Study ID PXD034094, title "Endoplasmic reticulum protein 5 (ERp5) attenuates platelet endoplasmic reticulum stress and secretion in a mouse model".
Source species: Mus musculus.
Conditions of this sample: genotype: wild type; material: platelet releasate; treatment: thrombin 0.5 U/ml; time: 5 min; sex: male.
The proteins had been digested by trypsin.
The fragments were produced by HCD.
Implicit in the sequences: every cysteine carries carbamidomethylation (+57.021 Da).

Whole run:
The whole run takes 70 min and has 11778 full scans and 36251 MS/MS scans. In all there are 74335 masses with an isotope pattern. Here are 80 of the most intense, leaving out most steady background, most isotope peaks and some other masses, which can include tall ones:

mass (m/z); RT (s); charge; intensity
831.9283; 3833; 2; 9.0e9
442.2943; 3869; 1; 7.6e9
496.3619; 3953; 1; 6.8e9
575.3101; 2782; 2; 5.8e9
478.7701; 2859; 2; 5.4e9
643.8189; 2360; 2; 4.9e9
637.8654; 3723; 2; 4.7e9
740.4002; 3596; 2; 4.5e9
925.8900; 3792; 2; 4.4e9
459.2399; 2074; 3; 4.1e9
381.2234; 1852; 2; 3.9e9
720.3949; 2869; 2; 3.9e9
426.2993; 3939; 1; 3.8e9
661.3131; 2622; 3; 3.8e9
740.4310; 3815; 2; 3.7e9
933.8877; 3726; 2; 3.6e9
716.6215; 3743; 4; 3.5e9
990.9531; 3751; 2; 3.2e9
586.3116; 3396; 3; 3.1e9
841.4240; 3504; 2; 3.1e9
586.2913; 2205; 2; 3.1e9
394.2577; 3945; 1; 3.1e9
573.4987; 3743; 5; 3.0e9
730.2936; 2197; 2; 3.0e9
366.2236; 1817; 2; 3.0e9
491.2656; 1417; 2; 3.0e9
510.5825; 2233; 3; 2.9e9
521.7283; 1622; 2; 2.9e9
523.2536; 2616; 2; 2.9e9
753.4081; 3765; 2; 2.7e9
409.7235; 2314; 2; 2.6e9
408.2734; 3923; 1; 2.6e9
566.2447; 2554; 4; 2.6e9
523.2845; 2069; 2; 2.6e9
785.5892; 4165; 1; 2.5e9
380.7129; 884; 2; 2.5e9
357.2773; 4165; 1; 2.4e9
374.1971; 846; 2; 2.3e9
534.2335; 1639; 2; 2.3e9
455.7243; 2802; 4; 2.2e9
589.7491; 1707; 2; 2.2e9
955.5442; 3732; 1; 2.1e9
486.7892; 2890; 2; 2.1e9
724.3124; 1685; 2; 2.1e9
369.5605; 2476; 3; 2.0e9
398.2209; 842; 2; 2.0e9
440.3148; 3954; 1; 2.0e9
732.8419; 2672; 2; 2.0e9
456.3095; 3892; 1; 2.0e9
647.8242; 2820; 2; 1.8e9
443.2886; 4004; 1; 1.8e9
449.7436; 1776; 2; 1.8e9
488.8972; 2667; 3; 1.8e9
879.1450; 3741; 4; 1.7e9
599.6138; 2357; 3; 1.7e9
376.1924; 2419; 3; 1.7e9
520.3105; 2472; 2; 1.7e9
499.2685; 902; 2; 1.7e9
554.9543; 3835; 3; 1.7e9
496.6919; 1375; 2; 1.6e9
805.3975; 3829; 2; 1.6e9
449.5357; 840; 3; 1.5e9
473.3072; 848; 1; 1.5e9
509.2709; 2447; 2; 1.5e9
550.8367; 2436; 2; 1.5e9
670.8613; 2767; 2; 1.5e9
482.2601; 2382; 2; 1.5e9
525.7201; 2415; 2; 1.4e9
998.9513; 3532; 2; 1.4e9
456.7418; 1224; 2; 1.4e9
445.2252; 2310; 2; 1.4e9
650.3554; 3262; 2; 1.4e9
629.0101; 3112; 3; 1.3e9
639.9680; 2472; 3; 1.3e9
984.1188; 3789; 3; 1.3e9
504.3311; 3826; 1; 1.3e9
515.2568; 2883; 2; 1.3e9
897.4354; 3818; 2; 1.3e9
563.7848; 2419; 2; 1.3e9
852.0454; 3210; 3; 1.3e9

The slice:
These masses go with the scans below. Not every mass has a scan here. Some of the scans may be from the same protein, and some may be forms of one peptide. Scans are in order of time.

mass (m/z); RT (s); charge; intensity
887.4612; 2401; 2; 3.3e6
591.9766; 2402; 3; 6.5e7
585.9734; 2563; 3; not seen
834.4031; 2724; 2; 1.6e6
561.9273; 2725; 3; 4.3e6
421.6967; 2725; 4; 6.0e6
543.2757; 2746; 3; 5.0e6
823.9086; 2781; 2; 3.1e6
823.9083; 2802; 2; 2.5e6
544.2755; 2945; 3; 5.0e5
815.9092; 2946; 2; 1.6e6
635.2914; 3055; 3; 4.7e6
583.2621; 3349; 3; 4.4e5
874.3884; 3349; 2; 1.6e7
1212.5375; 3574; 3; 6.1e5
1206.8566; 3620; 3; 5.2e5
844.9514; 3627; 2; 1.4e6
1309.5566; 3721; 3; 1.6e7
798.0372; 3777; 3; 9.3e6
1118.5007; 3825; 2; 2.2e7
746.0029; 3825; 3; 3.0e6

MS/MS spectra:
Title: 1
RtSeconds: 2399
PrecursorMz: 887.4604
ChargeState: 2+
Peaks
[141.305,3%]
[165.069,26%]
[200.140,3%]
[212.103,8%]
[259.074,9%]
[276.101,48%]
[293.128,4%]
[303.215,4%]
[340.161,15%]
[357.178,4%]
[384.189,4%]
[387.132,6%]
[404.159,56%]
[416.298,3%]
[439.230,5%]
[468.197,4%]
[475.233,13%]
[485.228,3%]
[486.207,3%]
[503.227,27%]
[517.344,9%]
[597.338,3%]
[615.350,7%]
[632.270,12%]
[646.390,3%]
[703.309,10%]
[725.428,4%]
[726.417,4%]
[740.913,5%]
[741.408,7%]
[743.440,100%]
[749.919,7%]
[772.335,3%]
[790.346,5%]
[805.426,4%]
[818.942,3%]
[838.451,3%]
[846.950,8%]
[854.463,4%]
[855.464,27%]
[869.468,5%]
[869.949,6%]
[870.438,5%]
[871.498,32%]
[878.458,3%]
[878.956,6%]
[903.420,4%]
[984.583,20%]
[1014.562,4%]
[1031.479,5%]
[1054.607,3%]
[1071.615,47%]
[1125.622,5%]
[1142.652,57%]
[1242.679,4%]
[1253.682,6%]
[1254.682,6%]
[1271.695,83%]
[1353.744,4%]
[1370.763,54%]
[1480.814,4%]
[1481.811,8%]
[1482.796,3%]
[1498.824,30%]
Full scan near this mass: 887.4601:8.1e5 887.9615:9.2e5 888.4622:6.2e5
Best hit: M[+15.9949]QQVEASLQPETLRK
Assignment confidence: 0.99
Source protein: Serine (or cysteine) peptidase inhibitor, clade A, member 3K (Serpina3k, A0A0R4J0I1) (or a close relative)
Identified fragments: 212.103 [b2-CH4SO+], 259.074 [b2-NH3+], 276.101 [b2+], 303.215 [y2+], 340.161 [b3-CH4SO+], 357.178 [internal-QVE], 387.132 [b3-NH3+], 404.159 [b3+], 416.298 [y3+], 439.230 [b4-CH4SO+], 475.233 [a4+], 503.227 [b4+], 517.344 [y4+], 597.338 [internal-PETLR], 632.270 [b5+], 646.390 [y5+], 703.309 [b6+], 725.428 [y6-H2O+], 726.417 [y6-NH3+], 740.913 [y13-H2O++], 741.408 [y13-H2O++ iso1], 743.440 [y6+], 749.919 [y13++], 772.335 [b7-H2O+], 790.346 [b7+], 805.426 [y14-NH3++], 855.464 [precursor-CH4SO++], 871.498 [y7+], 878.458 [precursor-H2O++], 878.956 [precursor-NH3++], 903.420 [b8+], 984.583 [y8+], 1031.479 [b9+], 1071.615 [y9+], 1125.622 [y10-NH3+], 1142.652 [y10+], 1253.682 [y11-H2O+], 1254.682 [y11-H2O+ iso1], 1271.695 [y11+], 1353.744 [y12-NH3+], 1370.763 [y12+], 1480.814 [y13-H2O+], 1498.824 [y13+]

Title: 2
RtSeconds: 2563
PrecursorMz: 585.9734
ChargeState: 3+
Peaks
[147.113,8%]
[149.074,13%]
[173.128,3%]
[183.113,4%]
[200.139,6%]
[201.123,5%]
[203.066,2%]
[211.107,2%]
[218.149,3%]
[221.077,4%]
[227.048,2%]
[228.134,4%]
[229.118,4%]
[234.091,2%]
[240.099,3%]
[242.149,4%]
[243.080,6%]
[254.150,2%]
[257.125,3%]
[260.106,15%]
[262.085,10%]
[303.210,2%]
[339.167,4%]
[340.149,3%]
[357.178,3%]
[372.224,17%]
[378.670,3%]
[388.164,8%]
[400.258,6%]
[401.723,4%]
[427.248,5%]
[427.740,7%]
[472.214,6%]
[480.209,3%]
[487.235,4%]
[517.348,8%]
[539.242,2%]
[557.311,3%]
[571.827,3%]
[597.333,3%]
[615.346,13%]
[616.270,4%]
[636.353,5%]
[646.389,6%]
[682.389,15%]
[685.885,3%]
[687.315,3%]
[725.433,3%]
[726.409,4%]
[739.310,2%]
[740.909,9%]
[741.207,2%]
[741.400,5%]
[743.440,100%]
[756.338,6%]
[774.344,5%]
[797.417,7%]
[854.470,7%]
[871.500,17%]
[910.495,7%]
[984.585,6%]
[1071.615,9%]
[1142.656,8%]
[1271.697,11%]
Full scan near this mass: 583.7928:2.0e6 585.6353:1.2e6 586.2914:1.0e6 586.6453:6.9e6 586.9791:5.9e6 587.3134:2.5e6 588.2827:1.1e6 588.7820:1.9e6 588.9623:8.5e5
Best hit: unassigned

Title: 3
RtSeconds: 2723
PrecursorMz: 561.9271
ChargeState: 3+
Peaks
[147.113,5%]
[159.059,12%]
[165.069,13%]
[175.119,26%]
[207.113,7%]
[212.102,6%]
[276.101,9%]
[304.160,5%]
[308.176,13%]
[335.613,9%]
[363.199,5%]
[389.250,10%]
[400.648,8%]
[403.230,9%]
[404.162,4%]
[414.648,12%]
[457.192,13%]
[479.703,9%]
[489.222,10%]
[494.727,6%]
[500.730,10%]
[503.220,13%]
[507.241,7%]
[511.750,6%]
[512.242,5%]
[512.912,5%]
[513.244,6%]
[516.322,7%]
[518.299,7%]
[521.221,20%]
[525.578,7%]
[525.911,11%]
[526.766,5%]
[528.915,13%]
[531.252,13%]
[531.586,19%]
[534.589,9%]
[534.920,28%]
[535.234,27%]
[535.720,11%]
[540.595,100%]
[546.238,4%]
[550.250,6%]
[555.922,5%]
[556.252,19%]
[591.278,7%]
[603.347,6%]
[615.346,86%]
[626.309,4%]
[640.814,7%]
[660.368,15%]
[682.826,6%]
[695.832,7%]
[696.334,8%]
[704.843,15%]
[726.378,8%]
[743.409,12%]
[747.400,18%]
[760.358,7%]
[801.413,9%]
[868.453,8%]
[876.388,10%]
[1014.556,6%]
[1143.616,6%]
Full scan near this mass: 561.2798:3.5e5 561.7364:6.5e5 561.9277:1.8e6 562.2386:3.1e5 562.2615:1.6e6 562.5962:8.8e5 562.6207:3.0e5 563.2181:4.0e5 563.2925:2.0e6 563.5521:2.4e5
Against scan 1, this peptide measures about 90.15 Da lighter. Shared peaks include that scan's b2+, b3+ and b4+. Shifted by that mass, divided by the ion's charge: scan 1's y13++ to 704.843 (y12++ here).
Best hit: M[+15.9949]QQVEASLQPETLR with a calcium ion in place of two protons (+37.947 Da) (unlocalised)
Assignment confidence: 0.90
Source protein: Serine (or cysteine) peptidase inhibitor, clade A, member 3K (Serpina3k, A0A0R4J0I1) (or a close relative)
Identified fragments: 175.119 [y1+], 212.102 [b2-CH4SO+], 276.101 [b2+], 308.176 [y5++], 363.199 [y6-H2O++], 389.250 [y3+], 404.162 [b3+], 503.220 [b4+], 518.299 [y4+], 540.595 [precursor-CH4SO+++], 555.922 [precursor-H2O+++], 556.252 [precursor-NH3+++], 591.278 [y10++], 615.346 [y5+], 640.814 [y11++], 695.832 [y12-H2O++], 696.334 [y12-NH3++], 704.843 [y12++], 726.378 [y6-NH3+], 743.409 [y6+], 760.358 [y13-NH3++], 1014.556 [y9+]

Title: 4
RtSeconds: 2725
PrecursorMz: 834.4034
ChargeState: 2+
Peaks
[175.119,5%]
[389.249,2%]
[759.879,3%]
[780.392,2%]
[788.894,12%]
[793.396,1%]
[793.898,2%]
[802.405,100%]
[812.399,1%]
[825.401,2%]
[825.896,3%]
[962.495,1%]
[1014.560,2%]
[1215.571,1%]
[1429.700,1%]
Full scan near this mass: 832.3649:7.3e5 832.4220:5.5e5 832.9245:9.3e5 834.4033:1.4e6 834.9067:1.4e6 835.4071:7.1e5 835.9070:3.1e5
Best hit: M[+15.9949]QQVEASLQPETLR + a sodium ion in place of a proton (+21.982 Da) (site open)
Assignment confidence: 0.40
Source protein: Serine (or cysteine) peptidase inhibitor, clade A, member 3K (Serpina3k, A0A0R4J0I1) (or a close relative), if the peptide is right
Identified fragments: 175.119 [y1+], 389.249 [y3+], 802.405 [precursor-CH4SO++], 825.401 [precursor-H2O++], 825.896 [precursor-NH3++], 1014.560 [y9+], 1429.700 [b13-CH4SO+]

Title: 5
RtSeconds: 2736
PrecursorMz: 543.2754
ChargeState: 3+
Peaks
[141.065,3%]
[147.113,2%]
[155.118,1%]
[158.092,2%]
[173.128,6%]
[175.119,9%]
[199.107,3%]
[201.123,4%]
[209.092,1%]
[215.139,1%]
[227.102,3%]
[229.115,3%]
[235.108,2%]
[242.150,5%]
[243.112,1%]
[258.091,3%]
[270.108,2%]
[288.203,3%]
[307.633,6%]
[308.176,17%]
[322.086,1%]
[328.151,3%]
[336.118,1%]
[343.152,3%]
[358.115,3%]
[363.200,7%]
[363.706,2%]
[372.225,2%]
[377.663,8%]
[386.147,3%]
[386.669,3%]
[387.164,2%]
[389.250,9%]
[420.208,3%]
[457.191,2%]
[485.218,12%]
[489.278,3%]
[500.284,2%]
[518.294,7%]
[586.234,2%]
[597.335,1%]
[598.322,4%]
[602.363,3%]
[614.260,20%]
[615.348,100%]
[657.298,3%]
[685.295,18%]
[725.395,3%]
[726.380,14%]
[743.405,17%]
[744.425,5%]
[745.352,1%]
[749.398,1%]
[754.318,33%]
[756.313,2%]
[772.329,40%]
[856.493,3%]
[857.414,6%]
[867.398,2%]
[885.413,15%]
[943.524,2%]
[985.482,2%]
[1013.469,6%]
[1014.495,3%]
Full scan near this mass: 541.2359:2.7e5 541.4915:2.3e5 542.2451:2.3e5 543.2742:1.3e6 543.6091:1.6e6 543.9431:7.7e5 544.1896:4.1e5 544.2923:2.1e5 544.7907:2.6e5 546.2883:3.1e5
Best hit: no confident match

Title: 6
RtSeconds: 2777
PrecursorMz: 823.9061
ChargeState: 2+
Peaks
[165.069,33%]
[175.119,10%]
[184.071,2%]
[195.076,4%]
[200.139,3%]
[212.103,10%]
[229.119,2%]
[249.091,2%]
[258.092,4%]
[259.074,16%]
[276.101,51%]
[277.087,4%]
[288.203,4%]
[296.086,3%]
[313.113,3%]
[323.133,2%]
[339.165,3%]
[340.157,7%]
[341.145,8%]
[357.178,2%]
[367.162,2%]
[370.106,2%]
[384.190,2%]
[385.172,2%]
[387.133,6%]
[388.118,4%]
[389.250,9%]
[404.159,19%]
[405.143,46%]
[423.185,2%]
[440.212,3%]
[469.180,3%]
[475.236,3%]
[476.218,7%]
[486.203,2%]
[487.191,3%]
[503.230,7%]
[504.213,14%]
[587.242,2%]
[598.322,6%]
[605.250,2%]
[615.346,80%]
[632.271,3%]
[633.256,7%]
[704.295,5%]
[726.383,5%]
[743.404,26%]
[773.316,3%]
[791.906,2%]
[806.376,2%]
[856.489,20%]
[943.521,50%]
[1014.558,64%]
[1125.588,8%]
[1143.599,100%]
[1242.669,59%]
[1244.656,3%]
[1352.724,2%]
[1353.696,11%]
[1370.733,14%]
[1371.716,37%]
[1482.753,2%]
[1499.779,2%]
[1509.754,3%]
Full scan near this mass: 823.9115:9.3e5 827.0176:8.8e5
Relative to scan 3, the neutral mass is about 36.96 Da lighter. Recurring here: that scan's b2+, y1+, y3+, y5+, y6+ and y9+.
Best hit: M[+15.9949]QQ[+0.9840]VEASLQPETLR
Assignment confidence: 0.99
Source protein: Serine (or cysteine) peptidase inhibitor, clade A, member 3K (Serpina3k, A0A0R4J0I1) (or a close relative)
Identified fragments: 175.119 [y1+], 212.103 [b2-CH4SO+], 229.119 [internal-Q[+0.9840]V], 258.092 [b2-H2O+], 259.074 [b2-NH3+], 276.101 [b2+], 288.203 [y2+], 341.145 [b3-CH4SO+], 357.178 [internal-QQ[+0.9840]V], 387.133 [b3-H2O+], 388.118 [b3-NH3+], 389.250 [y3+], 405.143 [b3+], 440.212 [b4-CH4SO+], 476.218 [a4+], 486.203 [b4-H2O+], 487.191 [b4-NH3+], 504.213 [b4+], 598.322 [y5-NH3+], 615.346 [y5+], 633.256 [b5+], 704.295 [b6+], 726.383 [y6-NH3+], 743.404 [y6+], 773.316 [b7-H2O+], 791.906 [precursor-CH4SO++], 856.489 [y7+], 943.521 [y8+], 1014.558 [y9+], 1125.588 [y10-H2O+], 1143.599 [y10+], 1242.669 [y11+], 1353.696 [y12-H2O+], 1371.716 [y12+], 1482.753 [y13-NH3+], 1499.779 [y13+]

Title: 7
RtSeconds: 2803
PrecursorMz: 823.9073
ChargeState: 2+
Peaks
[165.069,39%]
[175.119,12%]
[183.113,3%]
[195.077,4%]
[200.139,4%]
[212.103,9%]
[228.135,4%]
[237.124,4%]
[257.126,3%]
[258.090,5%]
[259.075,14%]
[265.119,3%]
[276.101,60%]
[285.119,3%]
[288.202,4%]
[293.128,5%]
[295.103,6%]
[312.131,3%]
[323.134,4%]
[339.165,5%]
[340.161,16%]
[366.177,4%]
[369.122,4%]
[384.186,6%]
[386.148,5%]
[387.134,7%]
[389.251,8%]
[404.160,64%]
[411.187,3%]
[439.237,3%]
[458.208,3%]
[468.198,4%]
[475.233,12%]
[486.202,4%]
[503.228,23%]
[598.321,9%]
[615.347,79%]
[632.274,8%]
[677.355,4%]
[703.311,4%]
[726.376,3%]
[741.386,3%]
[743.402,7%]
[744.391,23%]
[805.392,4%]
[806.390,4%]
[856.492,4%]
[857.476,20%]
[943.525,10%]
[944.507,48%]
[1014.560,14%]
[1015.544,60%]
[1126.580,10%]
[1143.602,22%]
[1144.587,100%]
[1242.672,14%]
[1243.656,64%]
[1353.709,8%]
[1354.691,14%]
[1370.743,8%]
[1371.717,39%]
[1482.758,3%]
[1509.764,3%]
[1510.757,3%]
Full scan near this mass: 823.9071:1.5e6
Same precursor as scan 6 and at about the same time. A modification may sit on another residue here, which would move the fragments between the two sites. Recurring here: that scan's b2+, y1+, y2+, y3+, y5+ and y12+.
Best hit: M[+15.9949]QQVEASLQ[+0.9840]PETLR
Assignment confidence: 0.99
Source protein: Serine (or cysteine) peptidase inhibitor, clade A, member 3K (Serpina3k, A0A0R4J0I1) (or a close relative)
Identified fragments: 175.119 [y1+], 200.139 [internal-QV-CO], 212.103 [b2-CH4SO+], 228.135 [internal-QV], 257.126 [internal-QQ], 258.090 [b2-H2O+], 259.075 [b2-NH3+], 276.101 [b2+], 288.202 [y2+], 340.161 [b3-CH4SO+], 386.148 [b3-H2O+], 387.134 [b3-NH3+], 389.251 [y3+], 404.160 [b3+], 475.233 [a4+], 486.202 [b4-NH3+], 503.228 [b4+], 598.321 [y5-NH3+], 615.347 [y5+], 632.274 [b5+], 677.355 [y12-H2O++], 703.311 [b6+], 726.376 [y6-H2O+], 741.386 [y13-H2O++], 744.391 [y6+], 857.476 [y7+], 944.507 [y8+], 1015.544 [y9+], 1126.580 [y10-H2O+], 1144.587 [y10+], 1243.656 [y11+], 1353.709 [y12-H2O+], 1354.691 [y12-NH3+], 1371.717 [y12+], 1482.758 [y13-NH3+]

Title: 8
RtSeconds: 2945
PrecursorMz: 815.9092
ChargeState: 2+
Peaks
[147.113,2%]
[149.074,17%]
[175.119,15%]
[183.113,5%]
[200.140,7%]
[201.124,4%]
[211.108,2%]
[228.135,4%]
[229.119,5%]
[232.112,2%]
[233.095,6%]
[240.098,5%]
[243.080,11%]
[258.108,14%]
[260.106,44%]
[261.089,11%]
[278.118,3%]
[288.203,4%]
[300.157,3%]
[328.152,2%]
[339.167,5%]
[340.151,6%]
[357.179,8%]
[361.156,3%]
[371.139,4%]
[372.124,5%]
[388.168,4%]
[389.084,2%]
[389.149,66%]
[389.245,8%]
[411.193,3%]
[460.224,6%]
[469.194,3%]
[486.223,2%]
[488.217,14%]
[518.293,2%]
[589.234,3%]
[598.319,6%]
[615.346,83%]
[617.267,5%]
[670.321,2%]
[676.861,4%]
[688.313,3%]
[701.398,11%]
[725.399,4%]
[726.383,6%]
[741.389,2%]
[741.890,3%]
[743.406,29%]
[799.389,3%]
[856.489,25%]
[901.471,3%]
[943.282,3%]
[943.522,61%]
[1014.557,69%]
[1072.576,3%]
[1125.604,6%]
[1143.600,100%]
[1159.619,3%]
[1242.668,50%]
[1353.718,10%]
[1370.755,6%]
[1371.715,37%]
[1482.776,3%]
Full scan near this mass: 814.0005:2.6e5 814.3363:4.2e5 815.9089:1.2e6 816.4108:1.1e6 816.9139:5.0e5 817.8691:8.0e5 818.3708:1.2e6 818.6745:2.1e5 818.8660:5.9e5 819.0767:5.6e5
Against scan 6, this peptide measures about 15.99 Da lighter. Recurring here: scan 6's y5+, y6+, y7+, y8+, y9+, y10+, y11+ and y12+. Moved by the same mass: that scan's b2+ to 260.106, b3+ to 389.149, b4+ to 488.217.
Best hit: MQQ[+0.9840]VEASLQPETLR
Assignment confidence: 0.99
Source protein: Serine (or cysteine) peptidase inhibitor, clade A, member 3K (Serpina3k, A0A0R4J0I1) (or a close relative)
Identified fragments: 175.119 [y1+], 183.113 [internal-SL-H2O], 201.124 [internal-SL], 229.119 [internal-Q[+0.9840]V], 232.112 [a2+], 243.080 [b2-NH3+], 258.108 [internal-QQ[+0.9840]], 260.106 [b2+], 288.203 [y2+], 300.157 [internal-VEA], 328.152 [internal-PET], 357.179 [internal-QQ[+0.9840]V], 361.156 [a3+], 371.139 [b3-H2O+], 372.124 [b3-NH3+], 389.149 [b3+], 460.224 [a4+], 486.223 [internal-QQ[+0.9840]VE], 488.217 [b4+], 518.293 [y4+], 598.319 [y5-NH3+], 615.346 [y5+], 725.399 [y6-H2O+], 726.383 [y6-NH3+], 741.389 [y13-H2O++], 741.890 [y13-H2O++ iso1], 743.406 [y6+], 856.489 [y7+], 943.522 [y8+], 1014.557 [y9+], 1143.600 [y10+], 1242.668 [y11+], 1371.715 [y12+]

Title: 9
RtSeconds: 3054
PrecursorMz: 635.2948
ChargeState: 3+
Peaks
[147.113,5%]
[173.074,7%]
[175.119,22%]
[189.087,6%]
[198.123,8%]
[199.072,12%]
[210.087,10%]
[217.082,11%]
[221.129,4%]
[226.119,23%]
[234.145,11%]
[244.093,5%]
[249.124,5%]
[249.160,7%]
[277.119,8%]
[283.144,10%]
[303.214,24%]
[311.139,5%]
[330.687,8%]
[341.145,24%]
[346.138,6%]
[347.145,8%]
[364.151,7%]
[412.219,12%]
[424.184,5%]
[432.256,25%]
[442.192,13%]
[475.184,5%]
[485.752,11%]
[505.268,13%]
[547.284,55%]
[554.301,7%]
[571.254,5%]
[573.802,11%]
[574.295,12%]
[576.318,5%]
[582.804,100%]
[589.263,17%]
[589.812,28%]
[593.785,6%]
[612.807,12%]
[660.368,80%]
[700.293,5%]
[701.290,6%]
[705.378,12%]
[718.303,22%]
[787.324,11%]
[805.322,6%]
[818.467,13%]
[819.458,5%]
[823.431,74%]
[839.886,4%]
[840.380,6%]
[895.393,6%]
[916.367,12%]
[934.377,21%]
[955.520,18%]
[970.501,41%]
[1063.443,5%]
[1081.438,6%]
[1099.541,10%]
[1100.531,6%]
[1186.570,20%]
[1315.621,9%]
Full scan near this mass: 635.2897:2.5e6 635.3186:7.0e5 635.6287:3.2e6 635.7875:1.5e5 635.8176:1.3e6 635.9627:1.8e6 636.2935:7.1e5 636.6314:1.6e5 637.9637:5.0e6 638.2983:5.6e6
Best hit: PQDTFESEFYLDEKR
Assignment confidence: 0.99
Source protein: Serine (or cysteine) peptidase inhibitor, clade A, member 3K (Serpina3k, A0A0R4J0I1) (or a close relative)
Identified fragments: 175.119 [y1+], 189.087 [internal-DT-CO], 198.123 [a2+], 199.072 [internal-DT-H2O], 217.082 [internal-DT], 221.129 [internal-TF-CO], 226.119 [b2+], 244.093 [internal-QD], 249.124 [internal-TF], 277.119 [internal-FE], 283.144 [internal-FY-CO], 303.214 [y2+], 311.139 [internal-FY], 330.687 [y5++], 341.145 [b3+], 346.138 [internal-DTF-H2O], 364.151 [internal-DTF], 412.219 [y6++], 424.184 [b4-H2O+], 432.256 [y3+], 442.192 [b4+], 485.752 [y7++], 547.284 [y4+], 571.254 [b5-H2O+], 589.263 [b5+], 593.785 [y9++], 660.368 [y5+], 700.293 [b6-H2O+], 718.303 [b6+], 787.324 [b7-H2O+], 823.431 [y6+], 839.886 [y13++], 840.380 [y13++ iso1], 895.393 [y14-NH3++], 916.367 [b8-H2O+], 934.377 [b8+], 970.501 [y7+], 1063.443 [b9-H2O+], 1081.438 [b9+], 1099.541 [y8+], 1186.570 [y9+], 1315.621 [y10+]

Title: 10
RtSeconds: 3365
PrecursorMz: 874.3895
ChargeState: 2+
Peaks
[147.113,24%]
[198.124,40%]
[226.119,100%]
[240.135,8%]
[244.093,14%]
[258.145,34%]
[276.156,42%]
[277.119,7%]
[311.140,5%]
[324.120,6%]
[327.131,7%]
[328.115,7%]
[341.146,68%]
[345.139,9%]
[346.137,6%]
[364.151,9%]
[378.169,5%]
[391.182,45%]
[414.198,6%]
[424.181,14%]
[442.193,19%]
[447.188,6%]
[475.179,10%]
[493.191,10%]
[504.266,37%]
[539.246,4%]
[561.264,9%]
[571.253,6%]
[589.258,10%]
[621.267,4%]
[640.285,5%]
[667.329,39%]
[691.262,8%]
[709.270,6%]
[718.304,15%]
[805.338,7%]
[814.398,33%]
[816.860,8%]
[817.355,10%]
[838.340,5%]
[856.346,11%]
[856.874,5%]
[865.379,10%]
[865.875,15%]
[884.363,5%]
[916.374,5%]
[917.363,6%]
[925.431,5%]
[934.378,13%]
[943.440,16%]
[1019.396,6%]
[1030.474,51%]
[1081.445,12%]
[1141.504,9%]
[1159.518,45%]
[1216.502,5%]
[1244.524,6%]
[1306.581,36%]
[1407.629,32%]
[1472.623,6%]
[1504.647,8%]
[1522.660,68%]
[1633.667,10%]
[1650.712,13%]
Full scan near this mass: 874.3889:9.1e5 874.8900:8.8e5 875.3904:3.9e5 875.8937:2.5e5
Relative to scan 9, the neutral mass is about 156.10 Da lighter. Recurring here: that scan's b2+, b3+, b4+, b5+, b6+, b8+ and b9+. Shifted by that mass: scan 9's y2+ to 147.113 (y1+ here), y3+ to 276.156 (y2+ here), y4+ to 391.182 (y3+ here), y5+ to 504.266 (y4+ here), y6+ to 667.329 (y5+ here).
Best hit: PQDTFESEFYLDEK
Assignment confidence: 0.99
Source protein: Serine (or cysteine) peptidase inhibitor, clade A, member 3K (Serpina3k, A0A0R4J0I1) (or a close relative)
Identified fragments: 147.113 [y1+], 198.124 [a2+], 226.119 [b2+], 244.093 [internal-QD], 258.145 [y2-H2O+], 276.156 [y2+], 277.119 [internal-FE], 311.140 [internal-FY], 324.120 [b3-NH3+], 327.131 [internal-QDT-H2O], 341.146 [b3+], 345.139 [internal-QDT], 346.137 [internal-DTF-H2O], 364.151 [internal-DTF], 391.182 [y3+], 414.198 [a4+], 424.181 [b4-H2O+], 442.193 [b4+], 493.191 [internal-DTFE], 504.266 [y4+], 539.246 [internal-FYLD], 561.264 [a5+], 571.253 [b5-H2O+], 589.258 [b5+], 667.329 [y5+], 718.304 [b6+], 805.338 [b7+], 814.398 [y6+], 816.860 [y13-H2O++], 817.355 [y13-NH3++], 865.379 [precursor-H2O++], 865.875 [precursor-NH3++], 916.374 [b8-H2O+], 925.431 [y7-H2O+], 934.378 [b8+], 943.440 [y7+], 1030.474 [y8+], 1081.445 [b9+], 1141.504 [y9-H2O+], 1159.518 [y9+], 1306.581 [y10+], 1407.629 [y11+], 1472.623 [b12+], 1504.647 [y12-H2O+], 1522.660 [y12+], 1650.712 [y13+]

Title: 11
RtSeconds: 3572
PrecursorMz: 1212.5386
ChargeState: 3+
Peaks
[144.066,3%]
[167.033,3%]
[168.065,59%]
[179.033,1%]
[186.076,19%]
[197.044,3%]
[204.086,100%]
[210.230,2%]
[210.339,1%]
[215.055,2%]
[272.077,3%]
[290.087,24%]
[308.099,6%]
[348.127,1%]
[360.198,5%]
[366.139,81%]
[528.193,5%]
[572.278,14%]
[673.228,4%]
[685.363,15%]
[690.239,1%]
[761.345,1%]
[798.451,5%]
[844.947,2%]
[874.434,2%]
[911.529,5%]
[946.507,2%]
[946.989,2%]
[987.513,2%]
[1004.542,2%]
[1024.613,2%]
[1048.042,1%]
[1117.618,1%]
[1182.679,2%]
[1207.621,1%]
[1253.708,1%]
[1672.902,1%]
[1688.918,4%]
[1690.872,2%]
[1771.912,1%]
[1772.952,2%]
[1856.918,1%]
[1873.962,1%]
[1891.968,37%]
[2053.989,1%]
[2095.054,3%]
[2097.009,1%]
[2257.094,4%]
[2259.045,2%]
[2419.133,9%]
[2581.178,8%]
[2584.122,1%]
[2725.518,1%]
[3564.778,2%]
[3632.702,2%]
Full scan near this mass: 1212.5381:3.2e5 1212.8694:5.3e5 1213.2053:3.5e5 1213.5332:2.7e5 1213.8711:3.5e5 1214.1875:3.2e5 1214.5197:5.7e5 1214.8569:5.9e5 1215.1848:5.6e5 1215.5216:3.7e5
Best hit: YTGNASALLILPDQGR, glycosylated (about 1947 Da of glycan, composition uncertain)
Assignment confidence: 0.90
Source protein: Serine (or cysteine) peptidase inhibitor, clade A, member 3K (Serpina3k, A0A0R4J0I1)
Identified fragments: 144.066 [oxonium HexNAc fragment], 168.065 [oxonium HexNAc-2H2O], 186.076 [oxonium HexNAc-H2O], 204.086 [oxonium HexNAc], 360.198 [y3+], 366.139 [oxonium HexHexNAc], 528.193 [oxonium Hex2HexNAc], 572.278 [y5+], 685.363 [y6+], 761.345 [b8-NH3+], 798.451 [y7+], 844.947 [Y0++], 874.434 [b9-NH3+], 911.529 [y8+], 987.513 [b10-NH3+], 1004.542 [b10+], 1024.613 [y9+], 1048.042 [Y2++], 1117.618 [b11+], 1182.679 [y11+], 1253.708 [y12+], 1688.918 [Y0+], 1891.968 [Y1+], 2095.054 [Y2+], 2257.094 [Y3+], 2419.133 [Y4+], 2581.178 [Y5+]

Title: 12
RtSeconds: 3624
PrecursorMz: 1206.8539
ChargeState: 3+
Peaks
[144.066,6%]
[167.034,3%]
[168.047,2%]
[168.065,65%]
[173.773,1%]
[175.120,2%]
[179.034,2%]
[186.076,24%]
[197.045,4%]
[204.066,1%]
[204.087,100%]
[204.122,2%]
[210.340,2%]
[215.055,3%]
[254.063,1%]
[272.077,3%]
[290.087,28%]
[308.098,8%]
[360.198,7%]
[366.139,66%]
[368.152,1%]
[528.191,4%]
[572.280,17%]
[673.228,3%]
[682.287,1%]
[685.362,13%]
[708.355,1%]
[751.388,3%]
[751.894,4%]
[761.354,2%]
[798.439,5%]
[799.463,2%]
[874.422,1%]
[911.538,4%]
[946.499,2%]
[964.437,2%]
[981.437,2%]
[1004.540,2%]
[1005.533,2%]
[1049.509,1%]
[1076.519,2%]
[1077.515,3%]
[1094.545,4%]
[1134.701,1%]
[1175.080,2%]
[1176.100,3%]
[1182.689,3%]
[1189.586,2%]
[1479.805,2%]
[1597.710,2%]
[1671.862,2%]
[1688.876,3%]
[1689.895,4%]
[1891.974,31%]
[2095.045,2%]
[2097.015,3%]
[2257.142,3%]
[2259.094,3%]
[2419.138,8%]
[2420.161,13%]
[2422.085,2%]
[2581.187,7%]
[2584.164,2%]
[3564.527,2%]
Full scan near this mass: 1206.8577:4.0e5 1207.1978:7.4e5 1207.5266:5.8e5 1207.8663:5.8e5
Best hit: YTGN[+1929.6719]ASALLILPDQGR
Assignment confidence: 0.90
Source protein: Serine (or cysteine) peptidase inhibitor, clade A, member 3K (Serpina3k, A0A0R4J0I1)
Identified fragments: 144.066 [oxonium HexNAc fragment], 168.065 [oxonium HexNAc-2H2O], 175.120 [y1+], 186.076 [oxonium HexNAc-H2O], 204.087 [oxonium HexNAc], 290.087 [oxonium NeuGc-H2O], 308.098 [oxonium NeuGc], 360.198 [y3+], 366.139 [oxonium HexHexNAc], 528.191 [oxonium Hex2HexNAc], 572.280 [y5+], 685.362 [y6+], 761.354 [b8-NH3+], 798.439 [y7+], 874.422 [b9-NH3+], 911.538 [y8+], 946.499 [Y1++], 1004.540 [b10+], 1182.689 [y11+], 1688.876 [Y0+], 1891.974 [Y1+], 2095.045 [Y2+], 2257.142 [Y3+], 2419.138 [Y4+], 2420.161 [Y4+ iso1], 2581.187 [Y5+]

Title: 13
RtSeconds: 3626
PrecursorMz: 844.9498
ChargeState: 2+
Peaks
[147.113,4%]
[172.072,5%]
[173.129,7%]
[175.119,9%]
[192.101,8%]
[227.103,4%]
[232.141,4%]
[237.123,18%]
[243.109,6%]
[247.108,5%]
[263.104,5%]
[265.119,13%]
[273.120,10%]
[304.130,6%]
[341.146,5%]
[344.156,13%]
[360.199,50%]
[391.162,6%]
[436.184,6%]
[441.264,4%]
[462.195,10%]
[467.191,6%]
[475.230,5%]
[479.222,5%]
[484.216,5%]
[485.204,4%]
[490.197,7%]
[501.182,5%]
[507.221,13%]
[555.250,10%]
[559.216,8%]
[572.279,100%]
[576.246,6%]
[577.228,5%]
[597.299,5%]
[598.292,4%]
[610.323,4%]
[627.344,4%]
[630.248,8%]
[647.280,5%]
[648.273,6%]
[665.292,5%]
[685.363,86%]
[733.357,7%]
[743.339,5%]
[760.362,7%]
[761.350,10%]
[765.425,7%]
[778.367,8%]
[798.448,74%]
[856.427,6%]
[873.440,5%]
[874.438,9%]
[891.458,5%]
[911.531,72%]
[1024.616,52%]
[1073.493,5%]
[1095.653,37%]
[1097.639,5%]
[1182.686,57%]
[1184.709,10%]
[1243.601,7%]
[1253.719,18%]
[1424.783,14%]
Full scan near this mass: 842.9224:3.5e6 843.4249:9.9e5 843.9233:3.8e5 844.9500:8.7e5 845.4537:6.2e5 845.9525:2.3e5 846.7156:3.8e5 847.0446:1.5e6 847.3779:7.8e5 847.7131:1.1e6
Best hit: YTGNASALLILPDQGR
Assignment confidence: 0.99
Source protein: Serine (or cysteine) peptidase inhibitor, clade A, member 3K (Serpina3k, A0A0R4J0I1)
Identified fragments: 172.072 [internal-GN], 175.119 [y1+], 232.141 [y2+], 237.123 [a2+], 243.109 [internal-GNA], 247.108 [b2-H2O+], 265.119 [b2+], 273.120 [internal-TGN], 304.130 [b3-H2O+], 341.146 [internal-PDQ], 344.156 [internal-TGNA], 360.199 [y3+], 436.184 [b4+], 475.230 [y4+], 479.222 [a5+], 490.197 [b5-NH3+], 507.221 [b5+], 555.250 [y5-NH3+], 572.279 [y5+], 576.246 [b6-H2O+], 577.228 [b6-NH3+], 647.280 [b7-H2O+], 665.292 [b7+], 685.363 [y6+], 760.362 [b8-H2O+], 761.350 [b8-NH3+], 778.367 [b8+], 798.448 [y7+], 873.440 [b9-H2O+], 874.438 [b9-NH3+], 891.458 [b9+], 911.531 [y8+], 1024.616 [y9+], 1095.653 [y10+], 1182.686 [y11+], 1253.719 [y12+], 1424.783 [y14+]

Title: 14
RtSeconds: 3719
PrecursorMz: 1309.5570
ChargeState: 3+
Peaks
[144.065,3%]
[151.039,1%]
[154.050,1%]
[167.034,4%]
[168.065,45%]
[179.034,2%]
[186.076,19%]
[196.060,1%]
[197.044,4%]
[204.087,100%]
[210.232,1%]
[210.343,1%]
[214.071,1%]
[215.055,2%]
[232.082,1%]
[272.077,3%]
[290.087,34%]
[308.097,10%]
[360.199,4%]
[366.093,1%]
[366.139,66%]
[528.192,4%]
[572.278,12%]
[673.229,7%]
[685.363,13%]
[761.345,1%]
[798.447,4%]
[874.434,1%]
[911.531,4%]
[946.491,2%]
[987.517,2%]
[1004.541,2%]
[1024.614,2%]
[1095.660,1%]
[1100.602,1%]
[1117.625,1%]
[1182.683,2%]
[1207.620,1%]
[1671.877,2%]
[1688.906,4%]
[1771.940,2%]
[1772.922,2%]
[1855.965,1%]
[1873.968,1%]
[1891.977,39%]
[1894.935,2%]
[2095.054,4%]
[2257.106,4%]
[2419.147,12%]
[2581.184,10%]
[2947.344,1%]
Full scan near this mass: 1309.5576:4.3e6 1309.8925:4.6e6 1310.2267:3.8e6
Best hit: YTGN[+2236.7623]ASALLILPDQGR isolated at M+1
Assignment confidence: 0.90
Source protein: Serine (or cysteine) peptidase inhibitor, clade A, member 3K (Serpina3k, A0A0R4J0I1)
Identified fragments: 144.065 [oxonium HexNAc fragment], 168.065 [oxonium HexNAc-2H2O], 186.076 [oxonium HexNAc-H2O], 204.087 [oxonium HexNAc], 290.087 [oxonium NeuGc-H2O], 308.097 [oxonium NeuGc], 360.199 [y3+], 366.139 [oxonium HexHexNAc], 528.192 [oxonium Hex2HexNAc], 572.278 [y5+], 685.363 [y6+], 761.345 [b8-NH3+], 798.447 [y7+], 874.434 [b9-NH3+], 911.531 [y8+], 946.491 [Y1++], 987.517 [b10-NH3+], 1004.541 [b10+], 1024.614 [y9+], 1095.660 [y10+], 1100.602 [b11-NH3+], 1117.625 [b11+], 1182.683 [y11+], 1688.906 [Y0+], 1891.977 [Y1+], 2095.054 [Y2+], 2257.106 [Y3+], 2419.147 [Y4+]

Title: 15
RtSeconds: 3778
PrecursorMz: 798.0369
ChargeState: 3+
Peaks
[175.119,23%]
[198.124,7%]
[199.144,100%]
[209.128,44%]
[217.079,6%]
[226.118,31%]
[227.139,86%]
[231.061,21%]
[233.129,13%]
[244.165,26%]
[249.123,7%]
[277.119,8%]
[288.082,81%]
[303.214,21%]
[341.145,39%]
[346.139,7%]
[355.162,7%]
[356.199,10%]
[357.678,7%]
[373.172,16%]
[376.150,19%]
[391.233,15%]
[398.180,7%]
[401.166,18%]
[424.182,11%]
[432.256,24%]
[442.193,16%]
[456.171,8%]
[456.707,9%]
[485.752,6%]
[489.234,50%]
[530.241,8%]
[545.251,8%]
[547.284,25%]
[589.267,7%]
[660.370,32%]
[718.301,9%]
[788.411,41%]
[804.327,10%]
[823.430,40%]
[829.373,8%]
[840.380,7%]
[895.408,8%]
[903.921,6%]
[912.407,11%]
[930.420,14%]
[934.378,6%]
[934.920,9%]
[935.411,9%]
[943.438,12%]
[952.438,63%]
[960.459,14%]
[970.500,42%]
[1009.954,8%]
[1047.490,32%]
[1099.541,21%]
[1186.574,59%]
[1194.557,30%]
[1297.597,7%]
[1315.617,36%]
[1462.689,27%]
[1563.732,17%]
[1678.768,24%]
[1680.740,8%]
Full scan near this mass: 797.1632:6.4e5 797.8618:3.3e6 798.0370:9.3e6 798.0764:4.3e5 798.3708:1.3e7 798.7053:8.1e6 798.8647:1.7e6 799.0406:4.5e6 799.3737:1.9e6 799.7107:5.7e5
Relative to scan 9, this peptide measures about 488.23 Da heavier. The peaks in common include scan 9's y4+, y5+, y6+, y7+, y7++, y8+, y9+ and y10+. Moved by the same mass: scan 9's b3+ to 829.373 (b7+ here), b4+ to 930.420 (b8+ here).
Best hit: [+26.0157]-ISFDPQDTFESEFYLDEKR
Assignment confidence: 0.90
Source protein: Serine (or cysteine) peptidase inhibitor, clade A, member 3K (Serpina3k, A0A0R4J0I1) (or a close relative)
Identified fragments: 175.119 [y1+], 198.124 [internal-PQ-CO], 199.144 [a2+], 209.128 [b2-H2O+], 226.118 [internal-PQ], 227.139 [b2+], 249.123 [internal-TF], 277.119 [internal-FE], 303.214 [y2+], 341.145 [internal-DPQ], 355.162 [internal-DEK-H2O], 356.199 [b3-H2O+], 373.172 [internal-DEK], 432.256 [y3+], 442.193 [internal-PQDT], 456.171 [internal-DPQD], 485.752 [y7++], 489.234 [b4+], 547.284 [y4+], 660.370 [y5+], 718.301 [internal-PQDTFE], 823.430 [y6+], 829.373 [b7+], 895.408 [y14-NH3++], 903.921 [y14++], 912.407 [b8-H2O+], 930.420 [b8+], 943.438 [y15-H2O++], 952.438 [y15++], 970.500 [y7+], 1009.954 [y16++], 1099.541 [y8+], 1186.574 [y9+], 1297.597 [y10-H2O+], 1315.617 [y10+], 1462.689 [y11+], 1563.732 [y12+], 1678.768 [y13+]

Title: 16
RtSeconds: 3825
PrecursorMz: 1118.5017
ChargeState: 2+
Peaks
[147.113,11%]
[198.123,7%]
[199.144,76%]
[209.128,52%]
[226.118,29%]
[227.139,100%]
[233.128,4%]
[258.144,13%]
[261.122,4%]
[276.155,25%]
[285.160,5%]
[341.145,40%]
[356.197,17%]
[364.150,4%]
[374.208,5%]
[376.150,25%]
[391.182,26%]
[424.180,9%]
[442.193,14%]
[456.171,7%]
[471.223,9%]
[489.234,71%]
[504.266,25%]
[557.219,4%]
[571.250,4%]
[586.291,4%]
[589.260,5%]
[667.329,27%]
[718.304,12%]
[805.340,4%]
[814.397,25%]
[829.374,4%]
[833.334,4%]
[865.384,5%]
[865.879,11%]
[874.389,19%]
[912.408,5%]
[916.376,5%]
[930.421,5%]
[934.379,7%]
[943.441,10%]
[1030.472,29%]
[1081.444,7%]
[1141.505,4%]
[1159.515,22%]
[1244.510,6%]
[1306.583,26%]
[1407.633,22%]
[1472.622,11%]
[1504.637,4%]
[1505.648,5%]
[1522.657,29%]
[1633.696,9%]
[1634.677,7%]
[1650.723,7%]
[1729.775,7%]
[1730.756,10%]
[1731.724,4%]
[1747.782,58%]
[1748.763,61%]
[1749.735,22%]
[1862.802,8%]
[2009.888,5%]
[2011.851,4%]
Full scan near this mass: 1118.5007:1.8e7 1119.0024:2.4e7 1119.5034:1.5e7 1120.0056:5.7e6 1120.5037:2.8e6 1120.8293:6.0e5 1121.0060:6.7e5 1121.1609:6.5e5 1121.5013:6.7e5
Relative to scan 15, the neutral mass is about 156.10 Da lighter. Shared peaks include that scan's b2+, b4+, b7+ and b8+. Moved by the same mass: that scan's y2+ to 147.113 (y1+ here), y3+ to 276.155 (y2+ here), y4+ to 391.182 (y3+ here), y5+ to 504.266 (y4+ here), y6+ to 667.329 (y5+ here).
Best hit: [+26.0157]-ISFDPQDTFESEFYLDEK
Assignment confidence: 0.85
Source protein: Serine (or cysteine) peptidase inhibitor, clade A, member 3K (Serpina3k, A0A0R4J0I1) (or a close relative)
Identified fragments: 147.113 [y1+], 198.123 [internal-PQ-CO], 199.144 [a2+], 209.128 [b2-H2O+], 226.118 [internal-PQ], 227.139 [b2+], 258.144 [y2-H2O+], 276.155 [y2+], 341.145 [internal-DPQ], 356.197 [b3-H2O+], 364.150 [internal-DTF], 374.208 [b3+], 391.182 [y3+], 442.193 [internal-PQDT], 456.171 [internal-DPQD], 471.223 [b4-H2O+], 489.234 [b4+], 504.266 [y4+], 571.250 [y9-H2O++], 586.291 [b5+], 589.260 [internal-PQDTF], 667.329 [y5+], 718.304 [internal-PQDTFE], 814.397 [y6+], 829.374 [b7+], 865.384 [y14-H2O++], 865.879 [y14-NH3++], 874.389 [y14++], 912.408 [b8-H2O+], 930.421 [b8+], 943.441 [y7+], 1030.472 [y8+], 1141.505 [y9-H2O+], 1159.515 [y9+], 1306.583 [y10+], 1407.633 [y11+], 1504.637 [y12-H2O+], 1505.648 [y12-H2O+ iso1], 1522.657 [y12+], 1633.696 [y13-NH3+], 1650.723 [y13+], 1730.756 [y14-NH3+], 1747.782 [y14+], 1862.802 [y15+]

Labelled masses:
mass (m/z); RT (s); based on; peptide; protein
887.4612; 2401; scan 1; M[+15.9949]QQVEASLQPETLRK; Serpina3k (or a close relative)
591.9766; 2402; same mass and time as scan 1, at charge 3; M[+15.9949]QQVEASLQPETLRK; Serpina3k (or a close relative)
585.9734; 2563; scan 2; unknown; -
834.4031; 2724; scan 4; M[+15.9949]QQVEASLQPETLR + a sodium ion in place of a proton (+21.982 Da) (site open) (only a guess); Serpina3k (or a close relative), if the peptide is right
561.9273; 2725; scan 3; M[+15.9949]QQVEASLQPETLR plus a calcium ion in place of two protons (+37.947 Da), site not determined; Serpina3k (or a close relative)
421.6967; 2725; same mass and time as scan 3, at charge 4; M[+15.9949]QQVEASLQPETLR with a calcium ion in place of two protons (+37.947 Da); the site is not settled; Serpina3k (or a close relative)
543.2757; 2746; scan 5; unknown; -
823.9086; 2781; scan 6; M[+15.9949]QQ[+0.9840]VEASLQPETLR; Serpina3k (or a close relative)
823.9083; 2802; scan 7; M[+15.9949]QQVEASLQ[+0.9840]PETLR; Serpina3k (or a close relative)
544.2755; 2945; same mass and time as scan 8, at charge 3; MQQ[+0.9840]VEASLQPETLR; Serpina3k (or a close relative)
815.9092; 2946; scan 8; MQQ[+0.9840]VEASLQPETLR; Serpina3k (or a close relative)
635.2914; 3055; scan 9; PQDTFESEFYLDEKR; Serpina3k (or a close relative)
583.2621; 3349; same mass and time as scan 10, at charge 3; PQDTFESEFYLDEK; Serpina3k (or a close relative)
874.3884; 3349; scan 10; PQDTFESEFYLDEK; Serpina3k (or a close relative)
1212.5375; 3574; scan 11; YTGNASALLILPDQGR carrying about 1947 Da of N-glycan of unsettled composition; Serpina3k
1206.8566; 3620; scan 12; YTGN[+1929.6719]ASALLILPDQGR; Serpina3k
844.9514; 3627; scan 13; YTGNASALLILPDQGR; Serpina3k
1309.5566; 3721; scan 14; YTGN[+2236.7623]ASALLILPDQGR isolated at M+1; Serpina3k
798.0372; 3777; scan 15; [+26.0157]-ISFDPQDTFESEFYLDEKR; Serpina3k (or a close relative)
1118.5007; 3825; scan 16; [+26.0157]-ISFDPQDTFESEFYLDEK; Serpina3k (or a close relative)
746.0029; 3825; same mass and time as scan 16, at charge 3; [+26.0157]-ISFDPQDTFESEFYLDEK; Serpina3k (or a close relative)

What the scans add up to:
- Scans 1, 3, 6, 7, 8, 9, 10, 11, 12, 13, 14, 15 and 16: 7 peptides of Serine (or cysteine) peptidase inhibitor, clade A, member 3K (Serpina3k, A0A0R4J0I1). These scans cover residues 218-236 and 267-297 of its 418 residues. 6 of the peptides could also come from a close relative. Scan 4 may belong here too.